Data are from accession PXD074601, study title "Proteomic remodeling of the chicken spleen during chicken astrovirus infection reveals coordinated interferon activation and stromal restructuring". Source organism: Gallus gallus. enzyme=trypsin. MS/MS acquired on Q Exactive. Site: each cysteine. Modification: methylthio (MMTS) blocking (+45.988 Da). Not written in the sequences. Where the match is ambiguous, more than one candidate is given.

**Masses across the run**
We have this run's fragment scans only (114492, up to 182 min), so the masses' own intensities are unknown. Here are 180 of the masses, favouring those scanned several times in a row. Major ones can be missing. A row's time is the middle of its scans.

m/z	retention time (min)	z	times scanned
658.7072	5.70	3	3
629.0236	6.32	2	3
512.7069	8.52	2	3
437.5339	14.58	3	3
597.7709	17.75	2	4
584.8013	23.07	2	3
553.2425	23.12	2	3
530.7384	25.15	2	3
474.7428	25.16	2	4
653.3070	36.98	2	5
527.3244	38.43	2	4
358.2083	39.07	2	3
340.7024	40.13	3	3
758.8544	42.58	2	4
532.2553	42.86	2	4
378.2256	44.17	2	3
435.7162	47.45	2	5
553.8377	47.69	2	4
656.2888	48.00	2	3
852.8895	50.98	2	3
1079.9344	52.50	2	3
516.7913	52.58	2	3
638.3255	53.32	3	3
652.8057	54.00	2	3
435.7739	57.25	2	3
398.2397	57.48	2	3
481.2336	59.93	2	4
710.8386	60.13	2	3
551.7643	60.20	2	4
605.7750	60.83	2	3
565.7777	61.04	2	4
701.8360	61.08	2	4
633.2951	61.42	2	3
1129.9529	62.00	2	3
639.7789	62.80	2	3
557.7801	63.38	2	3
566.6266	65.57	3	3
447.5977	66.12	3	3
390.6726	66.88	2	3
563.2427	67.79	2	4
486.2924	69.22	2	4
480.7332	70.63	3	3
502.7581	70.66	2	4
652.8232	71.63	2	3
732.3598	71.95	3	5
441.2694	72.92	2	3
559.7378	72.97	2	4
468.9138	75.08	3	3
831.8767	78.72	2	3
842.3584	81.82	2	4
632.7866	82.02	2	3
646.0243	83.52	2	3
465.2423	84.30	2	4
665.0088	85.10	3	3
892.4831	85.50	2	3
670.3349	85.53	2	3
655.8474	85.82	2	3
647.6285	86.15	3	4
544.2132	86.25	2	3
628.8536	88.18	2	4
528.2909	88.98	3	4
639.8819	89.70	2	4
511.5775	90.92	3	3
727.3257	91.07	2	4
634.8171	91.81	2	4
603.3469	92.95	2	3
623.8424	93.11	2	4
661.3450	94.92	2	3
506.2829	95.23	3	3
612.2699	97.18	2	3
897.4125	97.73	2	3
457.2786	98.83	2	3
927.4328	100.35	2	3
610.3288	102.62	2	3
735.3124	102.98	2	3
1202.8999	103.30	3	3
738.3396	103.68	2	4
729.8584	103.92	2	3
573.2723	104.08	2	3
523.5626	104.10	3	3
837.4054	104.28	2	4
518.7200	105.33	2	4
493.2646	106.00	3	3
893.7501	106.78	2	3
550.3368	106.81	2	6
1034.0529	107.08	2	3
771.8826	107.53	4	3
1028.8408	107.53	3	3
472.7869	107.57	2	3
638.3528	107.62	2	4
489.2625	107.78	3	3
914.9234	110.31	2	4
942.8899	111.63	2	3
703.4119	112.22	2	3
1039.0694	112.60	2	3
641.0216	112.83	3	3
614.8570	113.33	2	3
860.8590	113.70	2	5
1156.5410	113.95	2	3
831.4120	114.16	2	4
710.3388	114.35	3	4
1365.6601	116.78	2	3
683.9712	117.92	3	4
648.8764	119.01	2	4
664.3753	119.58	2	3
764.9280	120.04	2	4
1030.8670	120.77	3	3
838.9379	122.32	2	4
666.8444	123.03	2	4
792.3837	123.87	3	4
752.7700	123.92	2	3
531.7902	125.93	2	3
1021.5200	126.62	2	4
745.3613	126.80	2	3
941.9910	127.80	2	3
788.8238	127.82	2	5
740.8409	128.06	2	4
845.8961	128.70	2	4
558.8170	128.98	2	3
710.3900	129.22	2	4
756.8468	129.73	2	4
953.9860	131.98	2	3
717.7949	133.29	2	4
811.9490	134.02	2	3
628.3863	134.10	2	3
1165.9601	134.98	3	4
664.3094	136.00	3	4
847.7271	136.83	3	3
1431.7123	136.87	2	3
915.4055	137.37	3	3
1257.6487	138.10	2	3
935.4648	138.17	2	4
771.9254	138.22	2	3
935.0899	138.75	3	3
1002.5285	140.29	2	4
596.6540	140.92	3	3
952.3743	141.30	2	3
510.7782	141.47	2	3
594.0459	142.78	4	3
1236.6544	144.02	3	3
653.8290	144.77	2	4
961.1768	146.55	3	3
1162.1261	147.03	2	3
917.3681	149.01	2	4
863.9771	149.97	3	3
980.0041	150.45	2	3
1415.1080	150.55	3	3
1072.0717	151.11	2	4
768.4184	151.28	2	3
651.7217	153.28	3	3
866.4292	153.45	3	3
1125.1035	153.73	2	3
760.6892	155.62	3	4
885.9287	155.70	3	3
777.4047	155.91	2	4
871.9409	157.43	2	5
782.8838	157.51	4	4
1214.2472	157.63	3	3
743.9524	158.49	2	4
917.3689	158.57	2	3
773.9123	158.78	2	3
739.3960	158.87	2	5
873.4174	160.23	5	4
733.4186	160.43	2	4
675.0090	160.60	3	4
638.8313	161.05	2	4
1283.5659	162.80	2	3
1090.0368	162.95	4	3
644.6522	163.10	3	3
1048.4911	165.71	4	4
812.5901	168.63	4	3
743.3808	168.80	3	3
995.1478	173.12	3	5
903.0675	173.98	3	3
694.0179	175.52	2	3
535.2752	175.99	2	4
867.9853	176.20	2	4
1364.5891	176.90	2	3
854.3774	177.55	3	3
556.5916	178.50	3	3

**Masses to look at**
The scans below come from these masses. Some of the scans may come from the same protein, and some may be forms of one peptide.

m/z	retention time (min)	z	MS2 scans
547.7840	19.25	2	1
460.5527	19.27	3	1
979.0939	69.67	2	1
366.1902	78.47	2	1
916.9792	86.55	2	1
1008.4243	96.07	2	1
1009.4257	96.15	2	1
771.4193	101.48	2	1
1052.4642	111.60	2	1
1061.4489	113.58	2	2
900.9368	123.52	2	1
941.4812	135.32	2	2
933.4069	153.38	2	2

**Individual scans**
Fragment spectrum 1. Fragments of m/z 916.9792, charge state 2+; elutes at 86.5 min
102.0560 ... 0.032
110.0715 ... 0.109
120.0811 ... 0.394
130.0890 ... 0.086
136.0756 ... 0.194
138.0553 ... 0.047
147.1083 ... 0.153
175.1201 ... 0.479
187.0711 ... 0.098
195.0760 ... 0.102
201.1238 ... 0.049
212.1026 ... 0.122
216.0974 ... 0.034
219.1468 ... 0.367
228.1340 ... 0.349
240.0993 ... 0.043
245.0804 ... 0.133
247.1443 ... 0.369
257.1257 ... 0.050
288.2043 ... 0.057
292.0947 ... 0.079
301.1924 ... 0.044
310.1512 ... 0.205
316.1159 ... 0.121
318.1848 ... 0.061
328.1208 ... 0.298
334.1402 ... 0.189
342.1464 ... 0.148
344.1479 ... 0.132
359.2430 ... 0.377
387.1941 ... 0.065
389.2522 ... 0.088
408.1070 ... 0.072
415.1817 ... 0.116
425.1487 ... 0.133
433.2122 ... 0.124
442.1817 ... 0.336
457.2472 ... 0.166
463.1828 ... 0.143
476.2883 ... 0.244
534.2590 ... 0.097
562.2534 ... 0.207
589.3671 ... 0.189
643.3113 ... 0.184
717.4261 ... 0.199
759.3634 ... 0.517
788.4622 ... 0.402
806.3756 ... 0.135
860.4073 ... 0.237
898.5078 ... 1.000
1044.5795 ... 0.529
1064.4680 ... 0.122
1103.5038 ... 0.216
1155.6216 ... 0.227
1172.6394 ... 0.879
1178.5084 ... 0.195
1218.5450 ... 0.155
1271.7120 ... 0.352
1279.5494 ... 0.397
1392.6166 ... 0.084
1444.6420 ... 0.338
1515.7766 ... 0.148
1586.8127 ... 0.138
Peak labels: 175.1201: y1 +R | 288.2043: y2 +I | 389.2522: y3 +T | 476.2883: y4 +S | 589.3671: y5 +L | 717.4261: y6 +Q | 788.4622: y7 +A | 1044.5795: y9 +QQ | 1172.6394: y10 +Q | 1271.7120: y11 +V | 1515.7766: y13 +DE | 1586.8127: y14 +A | 247.1443: b2 +VF | 318.1848: b3 +A | 433.2122: b4 +D | 562.2534: b5 +E | 898.5078: y8-H2O | 1155.6216: y10-NH3 | 643.3113: b6-H2O | 219.1468: a2 | 534.2590: a5 | 187.0711: int. AD | 201.1238: int. LS | 228.1340: int. VQ | 257.1257: int. QQ | 316.1159: int. ADE | 334.1402: int. FAD | 344.1479: int. DEV | 415.1817: int. ADEV | 463.1828: int. FADE | 102.0560: imm. E | 120.0811: imm. F
Peptide: VFADEVQQQAQLSTIR, near certain

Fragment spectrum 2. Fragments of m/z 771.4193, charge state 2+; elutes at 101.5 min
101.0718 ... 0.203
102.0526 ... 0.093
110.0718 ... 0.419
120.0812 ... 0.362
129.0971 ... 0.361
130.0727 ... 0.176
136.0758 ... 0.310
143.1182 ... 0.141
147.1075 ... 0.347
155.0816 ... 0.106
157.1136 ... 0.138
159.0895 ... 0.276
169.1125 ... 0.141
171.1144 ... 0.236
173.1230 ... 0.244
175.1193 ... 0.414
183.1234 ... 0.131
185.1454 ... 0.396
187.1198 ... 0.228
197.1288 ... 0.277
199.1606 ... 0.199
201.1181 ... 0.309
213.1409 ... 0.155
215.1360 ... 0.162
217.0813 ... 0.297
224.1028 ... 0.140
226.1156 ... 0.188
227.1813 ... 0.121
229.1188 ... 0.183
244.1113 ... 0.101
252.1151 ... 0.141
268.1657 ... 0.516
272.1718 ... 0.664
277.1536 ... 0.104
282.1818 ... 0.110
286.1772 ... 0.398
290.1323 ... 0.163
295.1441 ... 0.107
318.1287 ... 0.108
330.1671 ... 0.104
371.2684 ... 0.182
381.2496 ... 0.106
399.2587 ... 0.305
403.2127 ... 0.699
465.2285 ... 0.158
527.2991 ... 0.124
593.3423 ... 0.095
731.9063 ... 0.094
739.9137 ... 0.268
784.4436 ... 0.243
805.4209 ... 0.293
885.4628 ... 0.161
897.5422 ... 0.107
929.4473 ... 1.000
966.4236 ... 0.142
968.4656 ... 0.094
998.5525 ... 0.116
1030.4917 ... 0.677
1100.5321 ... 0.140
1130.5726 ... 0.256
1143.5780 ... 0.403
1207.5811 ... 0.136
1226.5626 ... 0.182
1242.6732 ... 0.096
Peak labels: 175.1193: y1 +R | 403.2127: y3 +PM | 929.4473: y8 | 465.2285: y8 2+ | 1030.4917: y9 +T | 1143.5780: y10 +I | 215.1360: b2 +LT | 286.1772: b3 +A | 399.2587: b4 +L | 197.1288: b2-H2O | 268.1657: b3-H2O | 381.2496: b4-H2O | 101.0718: imm. Q
Peptide: LTALITPQVSDPMR, near certain

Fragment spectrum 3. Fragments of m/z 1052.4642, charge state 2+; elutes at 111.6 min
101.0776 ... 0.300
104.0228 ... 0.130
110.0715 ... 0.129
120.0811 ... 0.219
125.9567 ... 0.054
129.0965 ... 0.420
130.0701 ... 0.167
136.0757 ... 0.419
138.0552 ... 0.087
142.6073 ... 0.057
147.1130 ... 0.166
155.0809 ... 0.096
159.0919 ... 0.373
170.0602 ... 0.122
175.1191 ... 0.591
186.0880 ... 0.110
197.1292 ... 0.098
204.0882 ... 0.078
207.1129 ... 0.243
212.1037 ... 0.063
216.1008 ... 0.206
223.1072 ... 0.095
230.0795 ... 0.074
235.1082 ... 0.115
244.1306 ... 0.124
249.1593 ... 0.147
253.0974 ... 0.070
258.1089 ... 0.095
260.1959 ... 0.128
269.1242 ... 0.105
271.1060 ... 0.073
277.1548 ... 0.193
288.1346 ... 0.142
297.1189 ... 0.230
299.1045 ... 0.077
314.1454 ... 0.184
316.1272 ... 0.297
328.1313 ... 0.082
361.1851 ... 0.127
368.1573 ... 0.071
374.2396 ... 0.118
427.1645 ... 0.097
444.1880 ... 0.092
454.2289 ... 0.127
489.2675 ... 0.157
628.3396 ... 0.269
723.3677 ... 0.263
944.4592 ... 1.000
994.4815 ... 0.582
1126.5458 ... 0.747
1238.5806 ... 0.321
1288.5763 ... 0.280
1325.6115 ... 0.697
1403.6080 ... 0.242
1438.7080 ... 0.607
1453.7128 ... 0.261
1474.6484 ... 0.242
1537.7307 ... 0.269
Peak labels: 147.1130: y1 +K | 260.1959: y2 +I | 374.2396: y3 +N | 489.2675: y4 +D | 723.3677: y6 +SF | 994.4815: y9 +GVD | 1288.5763: y11 +YM | 1403.6080: y12 +D | 1474.6484: y13 +A | 316.1272: b2 +WE | 444.1880: b3 +Q | 427.1645: b3-NH3 | 288.1346: a2 | 314.1454: int. QGQ | 120.0811: imm. F | 136.0757: imm. Y | 159.0919: imm. W
Peptide: WEQGQADYMGVDSFDNIK with an M+1 precursor, near certain

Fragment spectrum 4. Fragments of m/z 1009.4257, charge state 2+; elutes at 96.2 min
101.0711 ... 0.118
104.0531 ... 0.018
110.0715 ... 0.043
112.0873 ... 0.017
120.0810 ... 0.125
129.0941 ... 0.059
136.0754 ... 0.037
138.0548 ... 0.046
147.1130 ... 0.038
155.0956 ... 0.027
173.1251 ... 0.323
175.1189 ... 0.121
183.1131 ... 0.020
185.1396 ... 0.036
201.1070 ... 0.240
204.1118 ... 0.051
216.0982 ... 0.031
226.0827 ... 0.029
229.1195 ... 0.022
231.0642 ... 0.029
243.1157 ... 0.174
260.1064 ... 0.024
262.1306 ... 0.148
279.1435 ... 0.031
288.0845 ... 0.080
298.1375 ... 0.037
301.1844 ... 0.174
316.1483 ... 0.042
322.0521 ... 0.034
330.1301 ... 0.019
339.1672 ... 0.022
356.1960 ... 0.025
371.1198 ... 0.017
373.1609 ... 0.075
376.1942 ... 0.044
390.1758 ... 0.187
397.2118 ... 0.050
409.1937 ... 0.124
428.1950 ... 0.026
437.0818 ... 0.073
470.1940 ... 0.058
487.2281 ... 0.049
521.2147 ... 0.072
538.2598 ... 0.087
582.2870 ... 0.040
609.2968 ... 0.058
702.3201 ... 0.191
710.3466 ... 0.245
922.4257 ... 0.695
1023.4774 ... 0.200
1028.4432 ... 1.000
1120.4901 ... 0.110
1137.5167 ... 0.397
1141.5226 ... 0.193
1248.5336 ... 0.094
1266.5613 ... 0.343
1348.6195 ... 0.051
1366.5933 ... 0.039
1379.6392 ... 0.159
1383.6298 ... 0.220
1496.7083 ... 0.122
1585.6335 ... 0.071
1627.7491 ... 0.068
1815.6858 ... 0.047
Peak labels: 175.1189: y1 +R | 538.2598: y4 +EFS | 609.2968: y5 +A | 710.3466: y6 +T | 922.4257: y8 +PD | 1023.4774: y9 +T | 1137.5167: y10 +N | 1266.5613: y11 +E | 1379.6392: y12 +L | 316.1483: b3 +TVD | 1120.4901: y10-NH3 | 1248.5336: y11-H2O | 183.1131: b2-H2O | 298.1375: b3-H2O | 470.1940: b5-H2O | 173.1251: a2 | 216.0982: int. NT | 288.0845: int. DDG | 322.0521: int. DGC | 330.1301: int. VDD | 437.0818: int. DDGC | 112.0873: imm. R-NH3 | 120.0810: imm. F
Peptide: TVDDGCLENTPDTAEFSR with an M+2 precursor, near certain

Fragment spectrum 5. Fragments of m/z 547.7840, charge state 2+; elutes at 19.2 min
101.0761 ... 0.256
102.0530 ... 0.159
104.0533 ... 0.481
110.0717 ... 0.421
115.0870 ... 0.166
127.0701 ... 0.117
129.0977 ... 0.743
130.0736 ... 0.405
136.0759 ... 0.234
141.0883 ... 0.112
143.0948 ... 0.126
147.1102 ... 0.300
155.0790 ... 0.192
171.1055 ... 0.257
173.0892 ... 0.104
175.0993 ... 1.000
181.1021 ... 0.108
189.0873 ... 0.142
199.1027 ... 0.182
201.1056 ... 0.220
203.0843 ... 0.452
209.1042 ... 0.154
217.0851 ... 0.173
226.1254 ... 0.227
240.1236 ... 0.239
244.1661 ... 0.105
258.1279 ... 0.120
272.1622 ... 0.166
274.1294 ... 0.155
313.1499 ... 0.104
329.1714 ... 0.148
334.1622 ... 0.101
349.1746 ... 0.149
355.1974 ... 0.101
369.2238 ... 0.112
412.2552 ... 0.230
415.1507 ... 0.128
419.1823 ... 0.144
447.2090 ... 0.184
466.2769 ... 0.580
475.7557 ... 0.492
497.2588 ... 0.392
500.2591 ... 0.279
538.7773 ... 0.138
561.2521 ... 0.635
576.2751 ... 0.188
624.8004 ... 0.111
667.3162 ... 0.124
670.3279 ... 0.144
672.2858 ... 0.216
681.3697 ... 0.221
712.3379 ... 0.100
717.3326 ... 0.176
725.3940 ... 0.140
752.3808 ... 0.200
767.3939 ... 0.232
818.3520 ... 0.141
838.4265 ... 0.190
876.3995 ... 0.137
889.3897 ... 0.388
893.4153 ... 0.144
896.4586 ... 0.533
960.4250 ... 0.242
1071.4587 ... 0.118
Peak labels: 369.2238: y3 +PPR | 466.2769: y4 +P | 681.3697: y6 +SQ | 896.4586: y9 +GSA | 497.2588: y10 2+ +P | 538.7773: parent-H2O 2+
Peptide: TPGSASQPPPR, very likely
Probably mixed in: MAAEQPDSDK (2+), giving 203.0843: b2 | 561.2521: y5 | 818.3520: y7 | 889.3897: y8 | 960.4250: y9

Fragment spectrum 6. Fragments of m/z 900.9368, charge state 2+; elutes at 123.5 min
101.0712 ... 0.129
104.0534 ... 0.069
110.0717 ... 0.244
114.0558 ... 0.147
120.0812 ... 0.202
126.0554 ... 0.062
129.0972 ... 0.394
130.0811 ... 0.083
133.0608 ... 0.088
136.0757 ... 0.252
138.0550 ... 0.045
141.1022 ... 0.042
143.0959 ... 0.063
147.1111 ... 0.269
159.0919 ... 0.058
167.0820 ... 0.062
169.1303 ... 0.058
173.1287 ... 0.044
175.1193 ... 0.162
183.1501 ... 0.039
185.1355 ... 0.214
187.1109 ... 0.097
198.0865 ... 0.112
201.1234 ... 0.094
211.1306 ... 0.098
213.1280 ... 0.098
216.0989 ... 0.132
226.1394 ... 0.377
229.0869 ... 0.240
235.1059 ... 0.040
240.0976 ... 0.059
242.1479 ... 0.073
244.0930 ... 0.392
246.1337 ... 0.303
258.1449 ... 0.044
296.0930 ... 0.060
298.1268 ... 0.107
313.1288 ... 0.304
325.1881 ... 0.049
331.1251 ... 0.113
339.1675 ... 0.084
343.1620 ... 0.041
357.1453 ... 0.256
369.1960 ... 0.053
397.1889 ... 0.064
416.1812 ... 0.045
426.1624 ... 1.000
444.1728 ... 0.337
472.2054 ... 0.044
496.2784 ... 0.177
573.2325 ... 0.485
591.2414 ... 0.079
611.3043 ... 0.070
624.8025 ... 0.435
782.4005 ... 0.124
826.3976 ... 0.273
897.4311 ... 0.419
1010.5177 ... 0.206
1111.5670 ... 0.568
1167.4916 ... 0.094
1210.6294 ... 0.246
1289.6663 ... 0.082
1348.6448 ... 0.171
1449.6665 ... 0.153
Peak labels: 147.1111: y1 +K | 496.2784: y4 +SYV | 611.3043: y5 +D | 826.3976: y7 +TN | 897.4311: y8 +A | 1010.5177: y9 +L | 1111.5670: y10 +T | 1210.6294: y11 +V | 114.0558: b1 +(+42.01)-A | 357.1453: b3 +DQ | 444.1728: b4 +S | 591.2414: b5 +F | 426.1624: b4-H2O | 573.2325: b5-H2O | 416.1812: a4 | 173.1287: int. VT-CO | 198.0865: int. QS-H2O | 201.1234: int. VT | 216.0989: int. QS | 235.1059: int. SF | 244.0930: int. DQ | 331.1251: int. DQS | 101.0712: imm. Q | 120.0812: imm. F | 136.0757: imm. Y
Peptide: (+42.01)-ADQSFVTLATNDSYVK, near certain

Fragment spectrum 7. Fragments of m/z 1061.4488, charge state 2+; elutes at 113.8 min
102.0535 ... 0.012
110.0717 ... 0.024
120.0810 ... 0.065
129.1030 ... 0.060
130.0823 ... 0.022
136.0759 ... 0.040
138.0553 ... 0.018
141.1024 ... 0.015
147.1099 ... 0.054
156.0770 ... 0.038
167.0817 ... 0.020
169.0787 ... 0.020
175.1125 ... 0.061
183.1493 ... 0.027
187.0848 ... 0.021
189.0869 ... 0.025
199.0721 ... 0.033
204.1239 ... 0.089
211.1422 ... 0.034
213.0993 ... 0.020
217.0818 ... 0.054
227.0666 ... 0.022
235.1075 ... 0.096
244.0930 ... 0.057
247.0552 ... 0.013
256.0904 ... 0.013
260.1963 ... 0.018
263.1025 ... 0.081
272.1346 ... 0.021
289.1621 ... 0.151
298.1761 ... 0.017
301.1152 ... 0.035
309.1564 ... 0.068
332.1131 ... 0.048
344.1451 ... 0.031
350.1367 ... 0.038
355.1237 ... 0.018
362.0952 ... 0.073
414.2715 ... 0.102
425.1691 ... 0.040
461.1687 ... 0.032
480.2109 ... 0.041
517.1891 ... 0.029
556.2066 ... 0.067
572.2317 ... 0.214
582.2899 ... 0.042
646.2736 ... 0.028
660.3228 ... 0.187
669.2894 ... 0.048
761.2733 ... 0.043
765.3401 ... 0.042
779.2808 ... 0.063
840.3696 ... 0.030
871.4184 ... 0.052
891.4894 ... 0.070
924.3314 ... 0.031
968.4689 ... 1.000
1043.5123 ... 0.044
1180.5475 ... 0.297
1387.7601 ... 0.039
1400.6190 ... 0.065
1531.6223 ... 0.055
Peak labels: 147.1099: y1 +K | 414.2715: y4 +PIG | 660.3228: y6 +PC | 871.4184: y8 +PN | 968.4689: y9 +P | 1180.5475: y11 +PD | 1400.6190: y13 +GY | 263.1025: b2 +DF | 350.1367: b3 +S | 779.2808: b7 | 129.1030: y1-H2O | 461.1687: b4-H2O | 761.2733: b7-H2O | 924.3314: b8-H2O | 235.1075: a2 | 183.1493: int. PI-CO | 189.0869: int. SE-CO | 199.0721: int. SE-H2O | 211.1422: int. PI | 217.0818: int. SE | 244.0930: int. DQ | 247.0552: int. PC | 301.1152: int. DQG | 309.1564: int. PPN | 102.0535: imm. E | 120.0810: imm. F | 136.0759: imm. Y
Peptide: DFSEDQGYPDPPNPCPIGK, near certain

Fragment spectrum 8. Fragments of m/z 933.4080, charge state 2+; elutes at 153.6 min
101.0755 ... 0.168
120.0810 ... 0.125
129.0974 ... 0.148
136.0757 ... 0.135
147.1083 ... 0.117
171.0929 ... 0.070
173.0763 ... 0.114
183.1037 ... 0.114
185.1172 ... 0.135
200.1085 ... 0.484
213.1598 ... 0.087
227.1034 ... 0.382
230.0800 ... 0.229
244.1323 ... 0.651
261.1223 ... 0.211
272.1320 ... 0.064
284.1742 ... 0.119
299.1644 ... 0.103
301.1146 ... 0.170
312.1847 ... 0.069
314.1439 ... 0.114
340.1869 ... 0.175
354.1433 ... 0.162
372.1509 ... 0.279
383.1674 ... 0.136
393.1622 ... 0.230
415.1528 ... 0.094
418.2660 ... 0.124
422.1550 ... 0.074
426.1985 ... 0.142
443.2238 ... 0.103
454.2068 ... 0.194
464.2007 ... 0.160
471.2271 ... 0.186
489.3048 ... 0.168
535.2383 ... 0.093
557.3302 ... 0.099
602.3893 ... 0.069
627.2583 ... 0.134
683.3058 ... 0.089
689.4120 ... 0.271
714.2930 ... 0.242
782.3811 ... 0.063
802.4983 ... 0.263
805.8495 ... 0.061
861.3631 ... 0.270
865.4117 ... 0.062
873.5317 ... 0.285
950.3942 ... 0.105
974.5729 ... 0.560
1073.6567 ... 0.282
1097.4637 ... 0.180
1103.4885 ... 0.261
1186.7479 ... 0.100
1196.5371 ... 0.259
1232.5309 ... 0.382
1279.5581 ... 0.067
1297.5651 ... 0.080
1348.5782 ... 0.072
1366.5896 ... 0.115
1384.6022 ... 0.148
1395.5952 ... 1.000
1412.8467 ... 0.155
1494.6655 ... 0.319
Peak labels: 393.1622: y3 +CPK | 464.2007: y4 +A | 627.2583: y5 +Y | 714.2930: y6 +S | 861.3631: y7 +F | 1103.4885: y9 +EL | 1232.5309: y10 +E | 1395.5952: y11 +Y | 1494.6655: y12 +V | 372.1509: b4 | 354.1433: b4-H2O | 1384.6022: b12-H2O | 422.1550: int. YEE | 535.2383: int. YEEL | 120.0810: imm. F | 136.0757: imm. Y
Peptide: GDAQVYEELFSYACPK, near certain

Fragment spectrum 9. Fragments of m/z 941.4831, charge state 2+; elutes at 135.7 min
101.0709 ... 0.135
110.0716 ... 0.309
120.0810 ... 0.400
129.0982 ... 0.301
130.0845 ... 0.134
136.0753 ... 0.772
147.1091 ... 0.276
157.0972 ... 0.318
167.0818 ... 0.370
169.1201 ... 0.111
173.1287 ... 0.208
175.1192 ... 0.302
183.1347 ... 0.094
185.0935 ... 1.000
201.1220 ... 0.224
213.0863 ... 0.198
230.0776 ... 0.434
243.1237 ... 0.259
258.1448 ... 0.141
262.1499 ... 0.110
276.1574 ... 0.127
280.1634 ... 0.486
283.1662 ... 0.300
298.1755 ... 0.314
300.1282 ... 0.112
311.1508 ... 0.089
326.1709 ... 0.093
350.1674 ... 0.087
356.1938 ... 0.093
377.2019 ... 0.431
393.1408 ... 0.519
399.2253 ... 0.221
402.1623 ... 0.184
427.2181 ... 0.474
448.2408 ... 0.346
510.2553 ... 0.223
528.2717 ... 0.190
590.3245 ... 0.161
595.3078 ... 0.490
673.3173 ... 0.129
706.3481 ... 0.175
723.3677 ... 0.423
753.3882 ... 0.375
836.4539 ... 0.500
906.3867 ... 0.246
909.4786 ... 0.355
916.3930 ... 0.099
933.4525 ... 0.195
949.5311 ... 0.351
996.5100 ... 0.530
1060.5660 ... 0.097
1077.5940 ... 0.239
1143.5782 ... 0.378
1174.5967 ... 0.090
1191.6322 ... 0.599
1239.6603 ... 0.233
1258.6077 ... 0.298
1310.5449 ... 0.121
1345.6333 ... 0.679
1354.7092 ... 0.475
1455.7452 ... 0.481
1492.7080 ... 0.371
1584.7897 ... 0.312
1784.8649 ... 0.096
Peak labels: 276.1574: y2 +EK | 377.2019: y3 +T | 448.2408: y4 +A | 595.3078: y5 +F | 723.3677: y6 +Q | 836.4539: y7 +L | 949.5311: y8 +L | 1077.5940: y9 +Q | 1191.6322: y10 +N | 1354.7092: y11 +Y | 1455.7452: y12 +T | 1584.7897: y13 +E | 185.0935: b2 +PS | 298.1755: b3 +I | 427.2181: b4 +E | 528.2717: b5 +T | 130.0845: y1-NH3 | 258.1448: y2-H2O | 706.3481: y6-NH3 | 1060.5660: y9-NH3 | 1174.5967: y10-NH3 | 167.0818: b2-H2O | 280.1634: b3-H2O | 510.2553: b5-H2O | 673.3173: b6-H2O | 916.3930: b8-NH3 | 157.0972: a2 | 399.2253: a4 | 173.1287: int. SI-CO | 201.1220: int. SI | 356.1938: int. NQL | 101.0709: imm. Q | 120.0810: imm. F | 136.0753: imm. Y
Peptide: PSIETYNQLLQFATEK, near certain

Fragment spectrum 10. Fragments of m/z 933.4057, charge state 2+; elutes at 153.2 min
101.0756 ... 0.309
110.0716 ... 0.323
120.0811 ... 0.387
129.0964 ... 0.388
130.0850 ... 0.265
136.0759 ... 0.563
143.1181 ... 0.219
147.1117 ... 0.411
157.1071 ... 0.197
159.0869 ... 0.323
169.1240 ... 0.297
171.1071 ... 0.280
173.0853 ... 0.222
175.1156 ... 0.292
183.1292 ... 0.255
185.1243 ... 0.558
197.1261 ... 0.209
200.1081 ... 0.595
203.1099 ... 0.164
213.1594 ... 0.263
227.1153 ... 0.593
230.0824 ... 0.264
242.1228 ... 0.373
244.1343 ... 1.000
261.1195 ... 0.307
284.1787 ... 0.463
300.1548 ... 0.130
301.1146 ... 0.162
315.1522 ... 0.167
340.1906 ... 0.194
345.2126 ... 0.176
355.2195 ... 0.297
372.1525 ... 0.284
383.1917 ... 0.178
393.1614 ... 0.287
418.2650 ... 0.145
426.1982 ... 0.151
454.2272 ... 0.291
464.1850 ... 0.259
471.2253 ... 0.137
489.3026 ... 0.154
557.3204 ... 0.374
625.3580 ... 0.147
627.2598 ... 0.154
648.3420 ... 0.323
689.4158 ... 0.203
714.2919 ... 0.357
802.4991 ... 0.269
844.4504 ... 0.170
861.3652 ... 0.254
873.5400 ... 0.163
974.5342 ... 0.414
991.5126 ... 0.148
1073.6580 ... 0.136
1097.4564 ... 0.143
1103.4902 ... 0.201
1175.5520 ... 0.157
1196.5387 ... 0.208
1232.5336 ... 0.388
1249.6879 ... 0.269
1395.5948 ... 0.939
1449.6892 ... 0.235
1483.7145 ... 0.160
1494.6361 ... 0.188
The same precursor as scan 8 and at about the same time. The peaks in common include scan 8's y3, y5, y6, y7, y9, y10, y11 and y12.
Peak labels: 147.1117: y1 +K | 393.1614: y3 +CP | 627.2598: y5 +YA | 714.2919: y6 +S | 861.3652: y7 +F | 1103.4902: y9 +EL | 1232.5336: y10 +E | 1395.5948: y11 +Y | 1494.6361: y12 +V | 372.1525: b4 | 471.2253: b5 +V | 130.0850: y1-NH3 | 120.0811: imm. F | 136.0759: imm. Y
Peptide: GDAQVYEELFSYACPK, near certain

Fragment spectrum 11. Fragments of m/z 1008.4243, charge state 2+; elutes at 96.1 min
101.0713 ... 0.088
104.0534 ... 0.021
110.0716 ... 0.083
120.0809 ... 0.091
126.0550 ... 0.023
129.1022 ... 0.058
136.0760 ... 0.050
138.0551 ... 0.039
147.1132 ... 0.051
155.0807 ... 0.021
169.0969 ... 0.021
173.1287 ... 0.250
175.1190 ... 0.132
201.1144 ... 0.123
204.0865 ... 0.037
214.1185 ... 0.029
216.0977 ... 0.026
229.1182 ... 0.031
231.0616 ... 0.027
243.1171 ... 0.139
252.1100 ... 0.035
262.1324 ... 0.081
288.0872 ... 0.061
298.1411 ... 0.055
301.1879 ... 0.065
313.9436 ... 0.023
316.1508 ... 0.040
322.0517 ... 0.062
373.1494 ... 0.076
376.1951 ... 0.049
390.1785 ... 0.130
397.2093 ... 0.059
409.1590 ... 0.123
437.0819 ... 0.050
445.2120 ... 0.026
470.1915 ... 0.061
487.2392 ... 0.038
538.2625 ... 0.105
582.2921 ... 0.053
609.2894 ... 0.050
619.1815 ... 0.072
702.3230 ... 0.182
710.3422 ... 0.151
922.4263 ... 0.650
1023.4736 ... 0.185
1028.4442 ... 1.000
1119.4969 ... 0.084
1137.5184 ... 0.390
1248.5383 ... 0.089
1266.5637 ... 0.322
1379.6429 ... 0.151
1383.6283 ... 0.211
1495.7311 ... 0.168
Peak labels: 175.1190: y1 +R | 538.2625: y4 +EFS | 710.3422: y6 +TA | 922.4263: y8 +PD | 1023.4736: y9 +T | 1137.5184: y10 +N | 1266.5637: y11 +E | 1379.6429: y12 +L | 316.1508: b3 +TVD | 1119.4969: y10-H2O | 1248.5383: y11-H2O | 298.1411: b3-H2O | 470.1915: b5-H2O | 619.1815: b6-H2O | 173.1287: a2 | 216.0977: int. NT | 231.0616: int. DD | 322.0517: int. DGC | 437.0819: int. DDGC | 120.0809: imm. F
Peptide: TVDDGCLENTPDTAEFSR, near certain

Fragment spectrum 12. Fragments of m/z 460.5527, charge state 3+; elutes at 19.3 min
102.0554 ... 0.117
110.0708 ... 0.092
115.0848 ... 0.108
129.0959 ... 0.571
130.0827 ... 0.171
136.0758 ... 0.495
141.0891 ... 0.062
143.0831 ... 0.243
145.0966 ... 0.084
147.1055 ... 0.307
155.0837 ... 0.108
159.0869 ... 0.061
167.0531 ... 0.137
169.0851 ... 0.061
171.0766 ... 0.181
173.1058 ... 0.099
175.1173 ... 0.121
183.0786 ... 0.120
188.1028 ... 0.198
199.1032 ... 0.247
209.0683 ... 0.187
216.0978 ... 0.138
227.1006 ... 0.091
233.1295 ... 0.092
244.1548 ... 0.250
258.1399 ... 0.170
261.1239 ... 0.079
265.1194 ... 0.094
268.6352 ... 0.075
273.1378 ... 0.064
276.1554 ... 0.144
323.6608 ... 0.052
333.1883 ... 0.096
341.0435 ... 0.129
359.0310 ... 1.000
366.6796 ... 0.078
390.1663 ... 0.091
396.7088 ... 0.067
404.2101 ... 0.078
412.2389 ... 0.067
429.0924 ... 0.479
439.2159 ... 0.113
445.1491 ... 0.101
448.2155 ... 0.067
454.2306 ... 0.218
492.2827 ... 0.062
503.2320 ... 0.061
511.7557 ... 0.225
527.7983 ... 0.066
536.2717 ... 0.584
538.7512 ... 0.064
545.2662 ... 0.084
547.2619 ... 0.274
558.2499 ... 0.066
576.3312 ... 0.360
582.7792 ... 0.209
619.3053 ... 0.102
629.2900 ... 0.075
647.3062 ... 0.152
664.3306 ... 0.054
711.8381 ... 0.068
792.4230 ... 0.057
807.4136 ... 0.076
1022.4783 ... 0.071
Peak labels: none made
Peptide: unassigned

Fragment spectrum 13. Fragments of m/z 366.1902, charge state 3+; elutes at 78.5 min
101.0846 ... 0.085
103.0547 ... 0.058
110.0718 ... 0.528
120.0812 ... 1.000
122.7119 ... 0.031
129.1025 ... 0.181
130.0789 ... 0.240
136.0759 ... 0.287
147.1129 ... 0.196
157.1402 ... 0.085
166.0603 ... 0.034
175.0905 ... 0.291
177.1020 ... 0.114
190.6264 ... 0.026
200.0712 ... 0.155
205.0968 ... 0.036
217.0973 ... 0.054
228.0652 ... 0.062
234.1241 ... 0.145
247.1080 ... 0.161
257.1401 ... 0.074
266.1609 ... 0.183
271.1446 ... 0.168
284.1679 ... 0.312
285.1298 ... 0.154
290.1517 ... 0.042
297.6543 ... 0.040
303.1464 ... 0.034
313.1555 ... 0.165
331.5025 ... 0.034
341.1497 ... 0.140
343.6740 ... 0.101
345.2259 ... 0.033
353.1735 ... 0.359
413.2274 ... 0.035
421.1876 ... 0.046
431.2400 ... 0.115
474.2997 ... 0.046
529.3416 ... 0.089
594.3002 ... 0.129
Peak labels: 147.1129: y1 +K | 284.1679: y2 +H | 431.2400: y3 +F | 594.3002: y4 +Y | 297.6543: y4 2+ | 129.1025: y1-H2O | 266.1609: y2-H2O | 413.2274: y3-H2O | 353.1735: y5-NH3 2+ | 234.1241: a2 | 110.0718: imm. H | 120.0812: imm. F | 136.0759: imm. Y
Peptide: NFIQYFHK, toss-up

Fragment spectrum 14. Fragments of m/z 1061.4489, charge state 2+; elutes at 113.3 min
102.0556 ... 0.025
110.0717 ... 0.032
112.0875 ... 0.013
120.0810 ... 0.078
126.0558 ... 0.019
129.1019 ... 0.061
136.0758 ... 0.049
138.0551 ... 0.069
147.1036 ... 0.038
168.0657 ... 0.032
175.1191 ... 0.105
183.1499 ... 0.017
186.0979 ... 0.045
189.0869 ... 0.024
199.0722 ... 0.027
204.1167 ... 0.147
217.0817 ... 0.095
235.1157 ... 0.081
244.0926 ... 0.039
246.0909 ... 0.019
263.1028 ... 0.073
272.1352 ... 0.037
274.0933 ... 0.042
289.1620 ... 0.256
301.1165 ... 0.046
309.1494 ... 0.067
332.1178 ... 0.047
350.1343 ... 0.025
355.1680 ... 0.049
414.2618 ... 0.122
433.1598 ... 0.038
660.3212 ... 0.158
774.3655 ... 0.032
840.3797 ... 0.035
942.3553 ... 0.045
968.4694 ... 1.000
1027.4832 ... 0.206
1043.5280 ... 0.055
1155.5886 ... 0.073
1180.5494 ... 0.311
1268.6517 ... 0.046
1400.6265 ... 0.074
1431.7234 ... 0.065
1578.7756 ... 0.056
The same precursor as scan 7. Shared peaks include scan 7's b2, b3, y6, y9, y11 and y13.
Peak labels: 660.3212: y6 | 774.3655: y7 +N | 968.4694: y9 +PP | 1180.5494: y11 +PD | 1400.6265: y13 +GY | 263.1028: b2 +DF | 350.1343: b3 +S | 942.3553: b8 | 129.1019: y1-H2O | 189.0869: int. SE-CO | 199.0722: int. SE-H2O | 217.0817: int. SE | 244.0926: int. DQ | 301.1165: int. DQG | 102.0556: imm. E | 120.0810: imm. F | 136.0758: imm. Y
Peptide: DFSEDQGYPDPPNPCPIGK, very likely

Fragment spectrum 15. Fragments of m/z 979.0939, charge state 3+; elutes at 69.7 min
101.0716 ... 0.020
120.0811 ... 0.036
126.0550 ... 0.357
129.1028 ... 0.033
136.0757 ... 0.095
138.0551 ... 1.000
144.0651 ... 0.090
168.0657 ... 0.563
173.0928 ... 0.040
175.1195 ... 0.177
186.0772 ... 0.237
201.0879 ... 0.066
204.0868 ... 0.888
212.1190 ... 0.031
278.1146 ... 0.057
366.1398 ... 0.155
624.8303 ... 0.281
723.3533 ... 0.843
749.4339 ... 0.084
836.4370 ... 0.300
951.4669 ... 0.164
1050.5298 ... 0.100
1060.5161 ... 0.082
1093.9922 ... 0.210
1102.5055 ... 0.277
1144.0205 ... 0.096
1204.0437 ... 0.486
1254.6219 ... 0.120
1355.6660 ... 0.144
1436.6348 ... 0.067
Peak labels: 175.1195: y1 +R | 723.3533: y6 | 836.4370: y7 +I | 951.4669: y8 +D | 1050.5298: y9 +V | 1254.6219: y11 +GF | 1355.6660: y12 +T | 201.0879: b2 +AE | 173.0928: a2 | 138.0551: HexNAc fragment oxonium | 144.0651: HexNAc fragment oxonium | 168.0657: HexNAc-2H2O oxonium | 186.0772: HexNAc-H2O oxonium | 204.0868: HexNAc oxonium | 366.1398: HexHexNAc oxonium | 1102.5055: Y0 2+ | 1204.0437: Y1 2+ | 278.1146: int. YN | 101.0716: imm. Q | 120.0811: imm. F | 136.0757: imm. Y
Peptide: AEYNAAN(+730.26)DTGFVDIPQGHER with an M+1 precursor, very likely

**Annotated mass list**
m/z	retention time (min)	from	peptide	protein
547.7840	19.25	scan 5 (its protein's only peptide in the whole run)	TPGSASQPPPR	DMTN (rests on one peptide)
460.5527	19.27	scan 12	not assigned	-
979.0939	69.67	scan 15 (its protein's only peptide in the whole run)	AEYNAAN(+730.26)DTGFVDIPQGHER with an M+1 precursor	CTSL (rests on one peptide)
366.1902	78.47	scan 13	NFIQYFHK (uncertain)	EIF3L, if the peptide is right
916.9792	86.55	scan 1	VFADEVQQQAQLSTIR	EIF3L
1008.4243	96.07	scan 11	TVDDGCLENTPDTAEFSR	SCG5
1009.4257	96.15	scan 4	TVDDGCLENTPDTAEFSR with an M+2 precursor	SCG5
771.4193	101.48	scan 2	LTALITPQVSDPMR	glycogenin glucosyltransferase (Q5ZJQ0)
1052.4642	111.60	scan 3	WEQGQADYMGVDSFDNIK with an M+1 precursor	glycogenin glucosyltransferase (Q5ZJQ0)
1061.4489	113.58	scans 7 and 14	DFSEDQGYPDPPNPCPIGK	SCG5
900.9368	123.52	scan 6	(+42.01)-ADQSFVTLATNDSYVK	glycogenin glucosyltransferase (Q5ZJQ0)
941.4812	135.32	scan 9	PSIETYNQLLQFATEK	glycogenin glucosyltransferase (Q5ZJQ0)
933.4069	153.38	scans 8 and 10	GDAQVYEELFSYACPK	EIF3L

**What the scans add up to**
- Scans 1, 8 and 10: 2 peptides of Eukaryotic translation initiation factor 3 subunit L (EIF3L, Q5F428). These scans cover residues 404-419 and 446-461 of its 564 residues. Scan 13 may belong here too.
- Scans 2, 3, 6 and 9: 4 peptides of glycogenin glucosyltransferase (RCJMB04_16h16, Q5ZJQ0). These scans cover residues 2-17, 35-48, 141-156 and 307-324 of its 332 residues.
- Scans 4, 7, 11 and 14: 2 peptides of Neuroendocrine protein 7B2 (SCG5, A0A8V0ZRR9). These scans cover residues 162-198 of its 268 residues.